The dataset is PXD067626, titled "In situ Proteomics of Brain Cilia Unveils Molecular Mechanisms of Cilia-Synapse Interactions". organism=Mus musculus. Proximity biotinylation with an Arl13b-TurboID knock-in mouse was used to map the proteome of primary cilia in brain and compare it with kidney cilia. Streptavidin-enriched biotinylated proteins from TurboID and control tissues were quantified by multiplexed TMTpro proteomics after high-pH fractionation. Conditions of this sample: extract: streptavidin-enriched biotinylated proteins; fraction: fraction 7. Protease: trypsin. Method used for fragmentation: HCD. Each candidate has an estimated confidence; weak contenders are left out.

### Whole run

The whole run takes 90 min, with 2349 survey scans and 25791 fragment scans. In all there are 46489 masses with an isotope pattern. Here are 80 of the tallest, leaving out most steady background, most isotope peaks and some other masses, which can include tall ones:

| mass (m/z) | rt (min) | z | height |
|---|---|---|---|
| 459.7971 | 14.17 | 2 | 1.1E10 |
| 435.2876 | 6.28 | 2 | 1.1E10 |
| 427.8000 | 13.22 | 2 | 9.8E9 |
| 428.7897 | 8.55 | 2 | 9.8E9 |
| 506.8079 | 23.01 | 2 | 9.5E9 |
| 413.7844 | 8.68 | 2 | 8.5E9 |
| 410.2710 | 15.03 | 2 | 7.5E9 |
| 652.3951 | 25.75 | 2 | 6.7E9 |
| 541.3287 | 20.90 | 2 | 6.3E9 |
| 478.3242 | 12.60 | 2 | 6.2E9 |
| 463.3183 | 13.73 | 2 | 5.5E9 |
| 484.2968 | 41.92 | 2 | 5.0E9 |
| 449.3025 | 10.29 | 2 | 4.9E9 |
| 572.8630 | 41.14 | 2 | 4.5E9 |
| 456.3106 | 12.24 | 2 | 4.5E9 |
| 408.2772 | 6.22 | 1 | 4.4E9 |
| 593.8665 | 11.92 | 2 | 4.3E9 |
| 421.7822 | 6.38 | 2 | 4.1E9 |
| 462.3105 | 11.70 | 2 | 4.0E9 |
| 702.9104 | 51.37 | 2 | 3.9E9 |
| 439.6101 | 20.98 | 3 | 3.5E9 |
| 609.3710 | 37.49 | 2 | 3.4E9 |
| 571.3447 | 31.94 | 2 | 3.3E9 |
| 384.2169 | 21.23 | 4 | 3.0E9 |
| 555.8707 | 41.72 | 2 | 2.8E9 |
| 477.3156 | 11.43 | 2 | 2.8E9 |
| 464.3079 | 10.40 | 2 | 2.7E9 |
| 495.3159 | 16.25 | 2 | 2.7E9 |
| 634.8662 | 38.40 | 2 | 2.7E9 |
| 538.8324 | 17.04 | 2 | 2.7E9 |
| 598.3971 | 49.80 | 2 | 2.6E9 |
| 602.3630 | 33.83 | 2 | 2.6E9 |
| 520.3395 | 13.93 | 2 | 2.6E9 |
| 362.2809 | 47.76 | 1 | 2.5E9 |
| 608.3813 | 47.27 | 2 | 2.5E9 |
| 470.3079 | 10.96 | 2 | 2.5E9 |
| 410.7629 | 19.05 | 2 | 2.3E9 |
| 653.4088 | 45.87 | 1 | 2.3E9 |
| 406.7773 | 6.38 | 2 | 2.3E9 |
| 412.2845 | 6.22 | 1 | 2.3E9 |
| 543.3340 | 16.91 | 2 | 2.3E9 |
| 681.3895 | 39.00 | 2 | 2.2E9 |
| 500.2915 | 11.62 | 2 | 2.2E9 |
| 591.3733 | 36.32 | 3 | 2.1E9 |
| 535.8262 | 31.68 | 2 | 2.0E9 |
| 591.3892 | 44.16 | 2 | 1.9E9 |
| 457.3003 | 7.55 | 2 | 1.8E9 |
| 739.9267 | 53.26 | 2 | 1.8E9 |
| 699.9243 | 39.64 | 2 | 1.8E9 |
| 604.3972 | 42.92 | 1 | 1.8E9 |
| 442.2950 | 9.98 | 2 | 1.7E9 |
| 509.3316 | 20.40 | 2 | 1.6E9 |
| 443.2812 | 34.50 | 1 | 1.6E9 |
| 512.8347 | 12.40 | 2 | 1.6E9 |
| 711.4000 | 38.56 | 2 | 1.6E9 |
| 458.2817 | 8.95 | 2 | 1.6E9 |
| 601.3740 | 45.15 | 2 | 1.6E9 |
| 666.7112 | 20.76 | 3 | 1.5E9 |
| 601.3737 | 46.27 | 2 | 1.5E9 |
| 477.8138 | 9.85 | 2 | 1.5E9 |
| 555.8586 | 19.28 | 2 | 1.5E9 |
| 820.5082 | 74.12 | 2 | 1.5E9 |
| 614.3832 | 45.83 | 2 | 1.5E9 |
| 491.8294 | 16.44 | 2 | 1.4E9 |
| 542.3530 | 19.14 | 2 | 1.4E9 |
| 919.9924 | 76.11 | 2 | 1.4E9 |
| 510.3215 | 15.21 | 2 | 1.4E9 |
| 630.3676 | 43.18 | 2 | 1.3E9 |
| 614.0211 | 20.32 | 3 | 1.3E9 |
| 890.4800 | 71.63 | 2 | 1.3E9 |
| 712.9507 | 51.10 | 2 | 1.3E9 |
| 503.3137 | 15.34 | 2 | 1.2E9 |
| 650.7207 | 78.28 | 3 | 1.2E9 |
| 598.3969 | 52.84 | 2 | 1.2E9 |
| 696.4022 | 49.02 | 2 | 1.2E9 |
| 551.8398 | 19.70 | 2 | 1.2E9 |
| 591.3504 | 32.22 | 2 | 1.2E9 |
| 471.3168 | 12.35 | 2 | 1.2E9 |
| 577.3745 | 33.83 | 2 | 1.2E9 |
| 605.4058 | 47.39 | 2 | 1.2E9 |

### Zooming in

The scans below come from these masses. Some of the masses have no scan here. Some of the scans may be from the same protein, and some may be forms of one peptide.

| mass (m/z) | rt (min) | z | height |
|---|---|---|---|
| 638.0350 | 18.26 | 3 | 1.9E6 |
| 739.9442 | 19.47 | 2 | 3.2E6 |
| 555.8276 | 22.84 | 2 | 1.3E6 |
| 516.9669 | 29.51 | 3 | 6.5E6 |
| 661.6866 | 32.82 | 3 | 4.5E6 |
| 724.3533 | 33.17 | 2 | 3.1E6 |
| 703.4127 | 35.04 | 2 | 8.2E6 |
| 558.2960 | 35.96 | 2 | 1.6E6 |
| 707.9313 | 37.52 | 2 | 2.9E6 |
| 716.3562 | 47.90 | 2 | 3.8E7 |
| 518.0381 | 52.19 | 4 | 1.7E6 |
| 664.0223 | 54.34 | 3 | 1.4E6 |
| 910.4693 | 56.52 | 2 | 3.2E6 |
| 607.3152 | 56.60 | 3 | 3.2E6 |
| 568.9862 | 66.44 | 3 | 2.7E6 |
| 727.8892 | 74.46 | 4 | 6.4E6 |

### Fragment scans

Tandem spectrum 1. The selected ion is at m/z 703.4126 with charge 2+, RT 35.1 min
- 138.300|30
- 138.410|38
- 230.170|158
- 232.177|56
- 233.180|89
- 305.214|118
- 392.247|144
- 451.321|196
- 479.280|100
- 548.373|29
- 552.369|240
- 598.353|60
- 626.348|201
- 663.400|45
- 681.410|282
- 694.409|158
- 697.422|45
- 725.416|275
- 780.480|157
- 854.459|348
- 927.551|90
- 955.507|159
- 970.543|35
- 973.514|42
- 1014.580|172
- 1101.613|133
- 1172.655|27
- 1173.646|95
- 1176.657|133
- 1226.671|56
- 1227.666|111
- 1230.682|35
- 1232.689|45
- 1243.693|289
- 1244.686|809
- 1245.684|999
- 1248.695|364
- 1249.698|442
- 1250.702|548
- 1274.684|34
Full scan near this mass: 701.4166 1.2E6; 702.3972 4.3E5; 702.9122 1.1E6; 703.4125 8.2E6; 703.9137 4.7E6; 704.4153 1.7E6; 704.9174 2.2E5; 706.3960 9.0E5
First choice: [TMTpro]-SSFVETK[TMTpro]
Conf.: firm, 99%
Alternatives: none
Peak labels: 451.321 [y1] | 552.369 [y2] | 681.410 [y3] | 780.480 [y4] | 927.551 [y5] | 1014.580 [y6] | 392.247 [b1] | 479.280 [b2] | 626.348 [b3] | 725.416 [b4] | 854.459 [b5] | 955.507 [b6] | 663.400 [y3-H2O] | 598.353 [a3] | 697.422 [a4] | 694.409 [parent-H2O^2] | 305.214 [tag ion]

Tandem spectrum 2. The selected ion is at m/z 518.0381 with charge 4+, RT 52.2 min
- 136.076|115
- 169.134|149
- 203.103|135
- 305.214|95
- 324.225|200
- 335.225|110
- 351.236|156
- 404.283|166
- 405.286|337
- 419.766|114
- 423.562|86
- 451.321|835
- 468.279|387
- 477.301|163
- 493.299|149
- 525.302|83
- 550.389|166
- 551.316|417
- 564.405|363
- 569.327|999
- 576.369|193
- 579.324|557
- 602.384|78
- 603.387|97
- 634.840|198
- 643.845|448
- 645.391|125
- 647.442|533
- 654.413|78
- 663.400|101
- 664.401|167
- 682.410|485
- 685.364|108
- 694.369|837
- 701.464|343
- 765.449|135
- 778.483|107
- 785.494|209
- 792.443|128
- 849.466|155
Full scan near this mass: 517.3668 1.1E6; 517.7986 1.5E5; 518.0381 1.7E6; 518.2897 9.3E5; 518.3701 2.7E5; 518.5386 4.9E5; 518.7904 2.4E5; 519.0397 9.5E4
First choice: [TMTpro]-YTLTEGDFHHLK[TMTpro]
Conf.: firm, 99%
Alternatives: none
Peak labels: 451.321 [y1] | 564.405 [y2] | 701.464 [y3] | 351.236 [y3^2] | 419.766 [y4^2] | 493.299 [y5^2] | 579.324 [y7^2] | 643.845 [y8^2] | 694.369 [y9^2] | 468.279 [b1] | 569.327 [b2] | 682.410 [b3] | 634.840 [y8-H2O^2] | 685.364 [y9-H2O^2] | 551.316 [b2-H2O] | 664.401 [b3-H2O] | 765.449 [b4-H2O] | 654.413 [a3] | 136.076 [immonium Y] | 305.214 [tag ion]

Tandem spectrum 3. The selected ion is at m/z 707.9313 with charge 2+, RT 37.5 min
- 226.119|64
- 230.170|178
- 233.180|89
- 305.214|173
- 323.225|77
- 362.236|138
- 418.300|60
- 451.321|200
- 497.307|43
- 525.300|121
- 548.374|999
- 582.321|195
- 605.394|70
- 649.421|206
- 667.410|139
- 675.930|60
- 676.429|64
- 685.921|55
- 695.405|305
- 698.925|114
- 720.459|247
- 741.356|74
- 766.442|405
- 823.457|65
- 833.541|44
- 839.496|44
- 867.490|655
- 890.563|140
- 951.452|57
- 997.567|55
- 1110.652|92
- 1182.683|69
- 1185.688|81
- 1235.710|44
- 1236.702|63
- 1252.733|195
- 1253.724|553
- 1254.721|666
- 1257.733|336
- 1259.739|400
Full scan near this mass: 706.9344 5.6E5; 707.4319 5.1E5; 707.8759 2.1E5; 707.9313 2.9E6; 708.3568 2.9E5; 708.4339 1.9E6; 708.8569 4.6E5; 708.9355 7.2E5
First choice: [TMTpro]-GYGIATPK[TMTpro]
Conf.: firm, 99%
Alternatives: none
Peak labels: 451.321 [y1] | 548.374 [y2] | 649.421 [y3] | 720.459 [y4] | 833.541 [y5] | 890.563 [y6] | 362.236 [b1] | 525.300 [b2] | 582.321 [b3] | 695.405 [b4] | 766.442 [b5] | 867.490 [b6] | 497.307 [a2] | 667.410 [a4] | 839.496 [a6] | 698.925 [parent-H2O^2] | 305.214 [tag ion]

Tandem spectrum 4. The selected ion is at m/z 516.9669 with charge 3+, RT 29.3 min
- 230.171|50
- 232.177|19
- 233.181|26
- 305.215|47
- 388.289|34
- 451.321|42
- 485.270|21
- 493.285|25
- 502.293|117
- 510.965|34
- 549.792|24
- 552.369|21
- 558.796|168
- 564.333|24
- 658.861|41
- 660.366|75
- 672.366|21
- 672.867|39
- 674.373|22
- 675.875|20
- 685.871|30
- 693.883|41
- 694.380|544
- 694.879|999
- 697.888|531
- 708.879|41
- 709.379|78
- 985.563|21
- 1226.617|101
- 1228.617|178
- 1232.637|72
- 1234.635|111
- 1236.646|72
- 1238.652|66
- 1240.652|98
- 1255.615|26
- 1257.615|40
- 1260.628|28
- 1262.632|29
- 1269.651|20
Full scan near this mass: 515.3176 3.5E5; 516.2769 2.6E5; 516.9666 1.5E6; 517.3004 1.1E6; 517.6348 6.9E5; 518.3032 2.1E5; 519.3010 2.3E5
First choice: no reliable match

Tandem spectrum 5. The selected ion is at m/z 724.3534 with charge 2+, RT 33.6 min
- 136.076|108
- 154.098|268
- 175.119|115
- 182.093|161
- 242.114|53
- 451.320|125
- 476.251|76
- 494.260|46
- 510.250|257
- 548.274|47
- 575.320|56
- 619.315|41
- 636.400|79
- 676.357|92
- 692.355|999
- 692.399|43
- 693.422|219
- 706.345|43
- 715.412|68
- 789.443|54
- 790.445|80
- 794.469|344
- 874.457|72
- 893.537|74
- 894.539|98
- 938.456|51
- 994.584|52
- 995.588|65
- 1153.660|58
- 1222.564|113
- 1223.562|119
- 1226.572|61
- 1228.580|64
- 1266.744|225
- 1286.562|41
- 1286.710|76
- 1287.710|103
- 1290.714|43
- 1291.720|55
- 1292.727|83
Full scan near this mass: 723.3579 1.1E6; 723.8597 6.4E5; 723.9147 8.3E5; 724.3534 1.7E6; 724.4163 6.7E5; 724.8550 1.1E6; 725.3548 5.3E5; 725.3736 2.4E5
First choice: [TMTpro]-GQM[Oxidation]SVDGFMR
Conf.: tentative, 60%
Alternatives: none
Peak labels: 175.119 [y1] | 510.250 [y4] | 938.456 [b6] | 619.315 [b3-H2O] | 706.345 [b4-H2O] | 874.457 [b6-CH4SO] | 692.355 [parent-CH4SO^2]

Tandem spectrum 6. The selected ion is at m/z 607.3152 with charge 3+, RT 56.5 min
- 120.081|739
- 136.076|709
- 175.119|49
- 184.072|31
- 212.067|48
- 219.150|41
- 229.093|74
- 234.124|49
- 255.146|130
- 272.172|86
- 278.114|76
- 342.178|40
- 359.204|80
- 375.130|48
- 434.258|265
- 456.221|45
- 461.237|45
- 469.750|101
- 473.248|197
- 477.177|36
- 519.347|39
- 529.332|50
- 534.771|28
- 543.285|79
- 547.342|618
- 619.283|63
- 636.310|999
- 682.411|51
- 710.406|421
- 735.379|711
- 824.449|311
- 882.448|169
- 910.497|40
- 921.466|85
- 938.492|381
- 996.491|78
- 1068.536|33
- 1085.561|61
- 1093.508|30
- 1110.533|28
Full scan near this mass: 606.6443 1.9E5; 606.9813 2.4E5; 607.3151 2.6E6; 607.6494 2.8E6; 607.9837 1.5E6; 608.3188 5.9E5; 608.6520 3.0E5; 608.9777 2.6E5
First choice: [TMTpro]-ELYNNFVYNSPR
Conf.: firm, 99%
Alternatives: none
Peak labels: 175.119 [y1] | 272.172 [y2] | 359.204 [y3] | 473.248 [y4] | 636.310 [y5] | 735.379 [y6] | 882.448 [y7] | 996.491 [y8] | 1110.533 [y9] | 434.258 [b1] | 547.342 [b2] | 710.406 [b3] | 824.449 [b4] | 938.492 [b5] | 1085.561 [b6] | 255.146 [y2-NH3] | 342.178 [y3-NH3] | 456.221 [y4-NH3] | 619.283 [y5-NH3] | 1093.508 [y9-NH3] | 529.332 [b2-H2O] | 921.466 [b5-NH3] | 1068.536 [b6-NH3] | 519.347 [a2] | 682.411 [a3] | 910.497 [a5] | 229.093 [int. NN] | 278.114 [int. YN] | 120.081 [immonium F] | 136.076 [immonium Y]

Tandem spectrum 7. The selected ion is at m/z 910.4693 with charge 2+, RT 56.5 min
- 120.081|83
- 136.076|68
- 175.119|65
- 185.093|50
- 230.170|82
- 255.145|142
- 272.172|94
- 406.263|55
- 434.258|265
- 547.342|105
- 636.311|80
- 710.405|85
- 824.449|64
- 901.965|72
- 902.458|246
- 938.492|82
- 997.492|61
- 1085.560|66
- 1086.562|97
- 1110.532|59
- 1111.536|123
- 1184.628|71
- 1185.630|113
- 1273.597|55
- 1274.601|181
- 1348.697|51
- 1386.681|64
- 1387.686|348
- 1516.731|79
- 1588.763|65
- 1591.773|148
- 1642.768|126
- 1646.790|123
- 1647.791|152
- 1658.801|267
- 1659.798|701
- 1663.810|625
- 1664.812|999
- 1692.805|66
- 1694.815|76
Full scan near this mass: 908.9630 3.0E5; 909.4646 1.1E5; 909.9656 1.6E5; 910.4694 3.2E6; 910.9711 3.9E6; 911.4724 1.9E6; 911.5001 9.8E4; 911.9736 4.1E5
Same neutral mass as scan 6, at another charge and at about the same time. The peaks in common include scan 6's b3, b4, b5, b6, y1, y2, y5 and y9.
First choice: [TMTpro]-ELYNNFVYNSPR
Conf.: firm, 99%
Alternatives: none
Peak labels: 175.119 [y1] | 272.172 [y2] | 636.311 [y5] | 1110.532 [y9] | 1273.597 [y10] | 1386.681 [y11] | 434.258 [b1] | 547.342 [b2] | 710.405 [b3] | 824.449 [b4] | 938.492 [b5] | 1085.560 [b6] | 1184.628 [b7] | 255.145 [y2-NH3] | 406.263 [a1] | 901.965 [parent-NH3^2] | 120.081 [immonium F] | 136.076 [immonium Y]

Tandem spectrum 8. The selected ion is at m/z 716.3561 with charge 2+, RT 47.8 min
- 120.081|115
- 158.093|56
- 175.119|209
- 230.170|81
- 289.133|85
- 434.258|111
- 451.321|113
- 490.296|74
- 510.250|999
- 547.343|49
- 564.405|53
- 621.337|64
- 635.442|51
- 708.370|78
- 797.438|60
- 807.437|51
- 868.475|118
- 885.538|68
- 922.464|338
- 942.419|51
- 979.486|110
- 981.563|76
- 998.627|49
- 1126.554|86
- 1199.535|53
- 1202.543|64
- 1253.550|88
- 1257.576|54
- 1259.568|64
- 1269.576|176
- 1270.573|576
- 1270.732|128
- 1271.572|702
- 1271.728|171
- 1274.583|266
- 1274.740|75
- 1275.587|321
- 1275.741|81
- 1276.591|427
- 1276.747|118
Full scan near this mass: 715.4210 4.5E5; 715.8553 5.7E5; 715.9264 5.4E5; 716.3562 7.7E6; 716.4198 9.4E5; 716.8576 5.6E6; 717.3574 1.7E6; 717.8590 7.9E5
First choice: [TMTpro]-GQMSVDGFMR
Conf.: firm, 99%
Alternatives: none
Peak labels: 175.119 [y1] | 510.250 [y4] | 942.419 [y8] | 490.296 [b2] | 621.337 [b3] | 708.370 [b4] | 807.437 [b5] | 922.464 [b6] | 979.486 [b7] | 1126.554 [b8] | 158.093 [y1-NH3] | 289.133 [y2-NH3] | 120.081 [immonium F]

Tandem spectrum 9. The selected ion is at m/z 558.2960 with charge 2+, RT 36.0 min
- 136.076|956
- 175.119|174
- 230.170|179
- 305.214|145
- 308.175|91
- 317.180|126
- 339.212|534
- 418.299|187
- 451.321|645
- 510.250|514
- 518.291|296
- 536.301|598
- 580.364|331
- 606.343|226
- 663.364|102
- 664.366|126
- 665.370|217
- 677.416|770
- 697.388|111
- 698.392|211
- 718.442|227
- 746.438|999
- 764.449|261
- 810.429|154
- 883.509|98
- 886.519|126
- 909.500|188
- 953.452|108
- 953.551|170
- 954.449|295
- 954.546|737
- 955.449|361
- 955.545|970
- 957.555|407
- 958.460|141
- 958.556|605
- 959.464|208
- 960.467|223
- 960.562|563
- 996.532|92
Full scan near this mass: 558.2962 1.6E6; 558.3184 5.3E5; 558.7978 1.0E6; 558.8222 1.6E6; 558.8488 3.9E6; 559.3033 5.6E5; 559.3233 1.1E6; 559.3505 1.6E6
Against scan 8, this peptide measures about 316.12 Da lighter. The peaks in common include that scan's y1 and y4. Moved by the same mass: scan 8's b6 to 606.343 (b3 here), b7 to 663.364 (b4 here), b8 to 810.429 (b5 here).
First choice: [TMTpro]-SVDGFMR
Conf.: fair, 65%
Alternatives: none
Peak labels: 175.119 [y1] | 510.250 [y4] | 606.343 [b3] | 663.364 [b4] | 810.429 [b5] | 305.214 [tag ion]

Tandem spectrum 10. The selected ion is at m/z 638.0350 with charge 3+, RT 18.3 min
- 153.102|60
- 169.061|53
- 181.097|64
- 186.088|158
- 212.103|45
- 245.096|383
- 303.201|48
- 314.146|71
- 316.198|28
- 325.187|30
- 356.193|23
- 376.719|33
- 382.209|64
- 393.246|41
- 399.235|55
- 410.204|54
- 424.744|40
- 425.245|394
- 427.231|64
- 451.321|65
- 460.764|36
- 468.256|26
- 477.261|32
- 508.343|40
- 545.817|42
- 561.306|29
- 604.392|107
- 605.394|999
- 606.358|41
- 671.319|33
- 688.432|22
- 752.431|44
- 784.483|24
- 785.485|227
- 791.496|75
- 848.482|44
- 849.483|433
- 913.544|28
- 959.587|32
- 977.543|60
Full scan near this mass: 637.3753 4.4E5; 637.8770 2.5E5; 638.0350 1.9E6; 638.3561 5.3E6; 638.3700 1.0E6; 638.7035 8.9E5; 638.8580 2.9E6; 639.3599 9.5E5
First choice: [TMTpro]-QAPHSQPAPGSVK[TMTpro]
Conf.: speculative, 30%
Alternatives: none
Peak labels: 451.321 [y1] | 791.496 [y5] | 959.587 [y7] | 477.261 [b6^2] | 561.306 [b8^2] | 468.256 [b6-H2O^2]

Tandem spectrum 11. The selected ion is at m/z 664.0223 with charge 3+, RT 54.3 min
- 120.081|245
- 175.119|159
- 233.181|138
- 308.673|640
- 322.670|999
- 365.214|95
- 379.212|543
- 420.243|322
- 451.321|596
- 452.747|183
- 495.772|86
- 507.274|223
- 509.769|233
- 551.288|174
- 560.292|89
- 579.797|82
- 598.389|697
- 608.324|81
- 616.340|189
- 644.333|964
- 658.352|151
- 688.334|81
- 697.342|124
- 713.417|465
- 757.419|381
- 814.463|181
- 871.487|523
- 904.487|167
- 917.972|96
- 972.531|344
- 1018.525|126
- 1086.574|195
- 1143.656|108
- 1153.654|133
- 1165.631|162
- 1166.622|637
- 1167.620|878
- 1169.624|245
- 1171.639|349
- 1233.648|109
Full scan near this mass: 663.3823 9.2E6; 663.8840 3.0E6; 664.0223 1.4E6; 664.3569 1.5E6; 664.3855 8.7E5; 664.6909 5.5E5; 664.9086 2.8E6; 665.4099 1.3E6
First choice: [TMTpro]-DSHLFNTGTDFK[TMTpro]
Conf.: firm, 99%
Alternatives: none
Peak labels: 451.321 [y1] | 598.389 [y2] | 713.417 [y3] | 814.463 [y4] | 871.487 [y5] | 972.531 [y6] | 1086.574 [y7] | 1233.648 [y8] | 420.243 [b1] | 507.274 [b2] | 644.333 [b3] | 322.670 [b3^2] | 757.419 [b4] | 379.212 [b4^2] | 904.487 [b5] | 452.747 [b5^2] | 1018.525 [b6] | 509.769 [b6^2] | 560.292 [b7^2] | 608.324 [y8-H2O^2] | 551.288 [b7-H2O^2] | 579.797 [b8-H2O^2] | 688.334 [b10-NH3^2] | 616.340 [a3] | 658.352 [parent-NH3^3] | 120.081 [immonium F]

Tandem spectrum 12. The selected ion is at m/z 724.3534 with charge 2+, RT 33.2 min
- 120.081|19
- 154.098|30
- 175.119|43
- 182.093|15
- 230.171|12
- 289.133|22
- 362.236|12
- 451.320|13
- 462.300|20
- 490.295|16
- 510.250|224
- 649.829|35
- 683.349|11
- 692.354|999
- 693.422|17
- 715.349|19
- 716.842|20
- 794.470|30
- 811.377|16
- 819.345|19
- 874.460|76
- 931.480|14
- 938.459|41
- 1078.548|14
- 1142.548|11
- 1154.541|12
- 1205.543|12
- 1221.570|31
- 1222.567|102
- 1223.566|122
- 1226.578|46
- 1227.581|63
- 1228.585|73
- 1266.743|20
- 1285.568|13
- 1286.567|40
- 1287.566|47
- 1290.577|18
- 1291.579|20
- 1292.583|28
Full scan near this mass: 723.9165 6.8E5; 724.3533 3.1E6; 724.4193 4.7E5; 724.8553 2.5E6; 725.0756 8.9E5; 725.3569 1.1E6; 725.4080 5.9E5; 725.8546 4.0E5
Against scan 8, this peptide measures about 15.99 Da heavier. Recurring here: scan 8's b2, y1 and y4. Shifted by that mass: that scan's b6 to 938.459, b8 to 1142.548.
First choice: [TMTpro]-GQM[Oxidation]SVDGFMR
Conf.: firm, 99%
Alternatives: none
Peak labels: 175.119 [y1] | 510.250 [y4] | 811.377 [y7] | 362.236 [b1] | 490.295 [b2] | 938.459 [b6] | 1142.548 [b8] | 289.133 [y2-NH3] | 874.460 [b6-CH4SO] | 931.480 [b7-CH4SO] | 1078.548 [b8-CH4SO] | 462.300 [a2] | 692.354 [parent-CH4SO^2] | 715.349 [parent-H2O^2] | 120.081 [immonium F]

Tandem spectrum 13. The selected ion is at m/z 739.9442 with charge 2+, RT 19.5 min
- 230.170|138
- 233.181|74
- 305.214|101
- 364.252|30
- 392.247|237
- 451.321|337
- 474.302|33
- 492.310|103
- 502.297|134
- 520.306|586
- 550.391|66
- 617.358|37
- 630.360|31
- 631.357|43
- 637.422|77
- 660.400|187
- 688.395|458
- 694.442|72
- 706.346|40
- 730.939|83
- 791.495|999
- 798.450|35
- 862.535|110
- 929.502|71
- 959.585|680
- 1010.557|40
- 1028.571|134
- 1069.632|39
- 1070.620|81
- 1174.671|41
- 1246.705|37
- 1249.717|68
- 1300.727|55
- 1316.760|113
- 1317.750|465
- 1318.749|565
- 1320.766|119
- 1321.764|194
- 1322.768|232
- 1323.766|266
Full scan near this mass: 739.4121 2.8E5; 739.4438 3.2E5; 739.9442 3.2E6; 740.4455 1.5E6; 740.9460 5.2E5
First choice: [TMTpro]-SQPAPGSVK[TMTpro]
Conf.: firm, 99%
Alternatives: none
Peak labels: 451.321 [y1] | 550.391 [y2] | 637.422 [y3] | 694.442 [y4] | 791.495 [y5] | 862.535 [y6] | 959.585 [y7] | 392.247 [b1] | 520.306 [b2] | 617.358 [b3] | 688.395 [b4] | 929.502 [b7] | 1028.571 [b8] | 1069.632 [y8-H2O] | 1070.620 [y8-NH3] | 502.297 [b2-H2O] | 1010.557 [b8-H2O] | 364.252 [a1] | 492.310 [a2] | 660.400 [a4] | 730.939 [parent-H2O^2] | 305.214 [tag ion]

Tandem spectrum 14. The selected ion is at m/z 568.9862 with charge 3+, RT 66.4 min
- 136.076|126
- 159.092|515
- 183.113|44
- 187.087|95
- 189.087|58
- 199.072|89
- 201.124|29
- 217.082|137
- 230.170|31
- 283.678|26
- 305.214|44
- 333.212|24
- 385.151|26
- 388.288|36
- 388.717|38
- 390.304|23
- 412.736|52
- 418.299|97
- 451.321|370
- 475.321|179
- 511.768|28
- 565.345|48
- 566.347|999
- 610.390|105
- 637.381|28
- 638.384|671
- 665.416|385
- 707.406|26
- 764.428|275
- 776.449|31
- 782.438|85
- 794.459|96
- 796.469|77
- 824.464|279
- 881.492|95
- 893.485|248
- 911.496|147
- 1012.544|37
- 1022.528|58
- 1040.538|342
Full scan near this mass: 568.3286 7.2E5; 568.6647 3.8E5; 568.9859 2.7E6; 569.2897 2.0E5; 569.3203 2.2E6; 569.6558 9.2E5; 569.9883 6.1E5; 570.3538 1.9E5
First choice: [TMTpro]-IGYWSEVDK[TMTpro]
Conf.: firm, 99%
Alternatives: none
Peak labels: 451.321 [y1] | 566.347 [y2] | 283.678 [y2^2] | 665.416 [y3] | 333.212 [y3^2] | 794.459 [y4] | 881.492 [y5] | 418.299 [b1] | 475.321 [b2] | 638.384 [b3] | 824.464 [b4] | 911.496 [b5] | 1040.538 [b6] | 776.449 [y4-H2O] | 893.485 [b5-H2O] | 1022.528 [b6-H2O] | 390.304 [a1] | 610.390 [a3] | 796.469 [a4] | 1012.544 [a6] | 189.087 [int. SE-CO] | 199.072 [int. SE-H2O] | 217.082 [int. SE] | 136.076 [immonium Y] | 159.092 [immonium W] | 305.214 [tag ion]

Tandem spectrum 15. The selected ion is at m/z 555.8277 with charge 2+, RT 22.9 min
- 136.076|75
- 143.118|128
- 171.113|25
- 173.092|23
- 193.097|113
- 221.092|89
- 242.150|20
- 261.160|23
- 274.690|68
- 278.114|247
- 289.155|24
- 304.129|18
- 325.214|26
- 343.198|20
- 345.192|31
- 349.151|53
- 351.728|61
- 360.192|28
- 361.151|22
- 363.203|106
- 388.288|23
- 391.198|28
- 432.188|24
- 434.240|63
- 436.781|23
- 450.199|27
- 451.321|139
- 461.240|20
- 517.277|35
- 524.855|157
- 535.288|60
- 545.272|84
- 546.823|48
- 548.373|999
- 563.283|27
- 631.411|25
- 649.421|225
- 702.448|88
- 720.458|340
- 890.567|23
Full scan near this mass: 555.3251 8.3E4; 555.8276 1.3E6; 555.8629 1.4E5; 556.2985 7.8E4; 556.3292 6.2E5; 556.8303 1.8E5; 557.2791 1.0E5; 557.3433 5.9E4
Against scan 3, the neutral mass is about 304.21 Da lighter. Shared peaks include that scan's y1, y2, y3, y4 and y6. Shifted by that mass: scan 3's b2 to 221.092, b3 to 278.114, b4 to 391.198, b6 to 563.283.
First choice: GYGIATPK[TMTpro]
Conf.: firm, 99%
Alternatives: none
Peak labels: 451.321 [y1] | 548.373 [y2] | 649.421 [y3] | 720.458 [y4] | 890.567 [y6] | 221.092 [b2] | 278.114 [b3] | 391.198 [b4] | 563.283 [b6] | 631.411 [y3-H2O] | 702.448 [y4-H2O] | 351.728 [y4-H2O^2] | 436.781 [y6-H2O^2] | 545.272 [b6-H2O] | 193.097 [a2] | 363.203 [a4] | 535.288 [a6] | 546.823 [parent-H2O^2] | 143.118 [int. GI-CO] | 171.113 [int. GI] | 173.092 [int. AT] | 242.150 [int. GIA] | 343.198 [int. GIAT] | 136.076 [immonium Y]

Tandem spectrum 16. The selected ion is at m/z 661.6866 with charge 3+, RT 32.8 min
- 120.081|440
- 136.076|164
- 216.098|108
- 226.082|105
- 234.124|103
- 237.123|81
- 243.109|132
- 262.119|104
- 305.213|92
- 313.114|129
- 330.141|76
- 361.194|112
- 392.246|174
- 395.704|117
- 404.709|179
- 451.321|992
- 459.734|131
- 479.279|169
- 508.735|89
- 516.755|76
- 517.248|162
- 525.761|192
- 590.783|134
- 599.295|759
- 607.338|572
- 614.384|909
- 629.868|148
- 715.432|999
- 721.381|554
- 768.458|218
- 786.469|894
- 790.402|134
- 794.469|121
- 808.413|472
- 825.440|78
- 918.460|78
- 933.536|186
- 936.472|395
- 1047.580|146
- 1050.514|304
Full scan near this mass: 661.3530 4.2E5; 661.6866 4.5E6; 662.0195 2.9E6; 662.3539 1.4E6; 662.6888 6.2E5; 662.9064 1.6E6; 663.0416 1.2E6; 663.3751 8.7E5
First choice: [TMTpro]-SSQNSQNFATYK[TMTpro]
Conf.: firm, 99%
Alternatives: none
Peak labels: 451.321 [y1] | 614.384 [y2] | 715.432 [y3] | 786.469 [y4] | 933.536 [y5] | 1047.580 [y6] | 392.246 [b1] | 479.279 [b2] | 607.338 [b3] | 721.381 [b4] | 808.413 [b5] | 936.472 [b6] | 1050.514 [b7] | 768.458 [y4-H2O] | 790.402 [b5-H2O] | 918.460 [b6-H2O] | 216.098 [int. SQ] | 234.124 [int. NF-CO] | 243.109 [int. QN] | 262.119 [int. NF] | 330.141 [int. SQN] | 120.081 [immonium F] | 136.076 [immonium Y] | 305.213 [tag ion]

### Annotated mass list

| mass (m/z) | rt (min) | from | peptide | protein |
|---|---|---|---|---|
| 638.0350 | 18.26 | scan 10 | [TMTpro]-QAPHSQPAPGSVK[TMTpro] (only a guess) | Plcb1, if the peptide is right |
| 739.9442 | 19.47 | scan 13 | [TMTpro]-SQPAPGSVK[TMTpro] | Plcb1 |
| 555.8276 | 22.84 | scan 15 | GYGIATPK[TMTpro] | Gria2 (or a close relative) |
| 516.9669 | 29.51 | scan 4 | unassigned | - |
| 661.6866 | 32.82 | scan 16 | [TMTpro]-SSQNSQNFATYK[TMTpro] | Gria2 |
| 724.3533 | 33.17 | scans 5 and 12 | [TMTpro]-GQM[Oxidation]SVDGFMR | Plcb1 |
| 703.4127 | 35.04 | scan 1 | [TMTpro]-SSFVETK[TMTpro] | Plcb1 (or a close relative) |
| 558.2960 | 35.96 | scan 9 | [TMTpro]-SVDGFMR (uncertain) | Plcb1, if the peptide is right |
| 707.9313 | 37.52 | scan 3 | [TMTpro]-GYGIATPK[TMTpro] | Gria2 (or a close relative) |
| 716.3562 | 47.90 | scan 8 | [TMTpro]-GQMSVDGFMR | Plcb1 |
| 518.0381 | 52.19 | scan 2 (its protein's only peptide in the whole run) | [TMTpro]-YTLTEGDFHHLK[TMTpro] | Cbarp (rests on one peptide) |
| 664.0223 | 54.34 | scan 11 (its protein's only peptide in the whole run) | [TMTpro]-DSHLFNTGTDFK[TMTpro] | Bltp3b (rests on one peptide) |
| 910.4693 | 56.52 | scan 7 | [TMTpro]-ELYNNFVYNSPR | Wasl |
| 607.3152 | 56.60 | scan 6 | [TMTpro]-ELYNNFVYNSPR | Wasl |
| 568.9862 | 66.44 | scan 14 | [TMTpro]-IGYWSEVDK[TMTpro] | Gria2 |
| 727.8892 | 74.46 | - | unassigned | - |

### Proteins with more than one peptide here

- Scans 1, 8, 12 and 13: 3 peptides of 1-phosphatidylinositol 4,5-bisphosphate phosphodiesterase beta-1 (Plcb1, Q9Z1B3). These scans cover residues 288-297, 568-574 and 881-889 of its 1216 residues. 1 of the peptides could also come from a close relative. Scans 5, 9 and 10 may belong here too.
- Scans 3, 14, 15 and 16: 3 peptides of Glutamate receptor 2 (Gria2, P23819). These scans cover residues 386-394, 752-759 and 859-870 of its 883 residues. 1 of the peptides could also come from a close relative.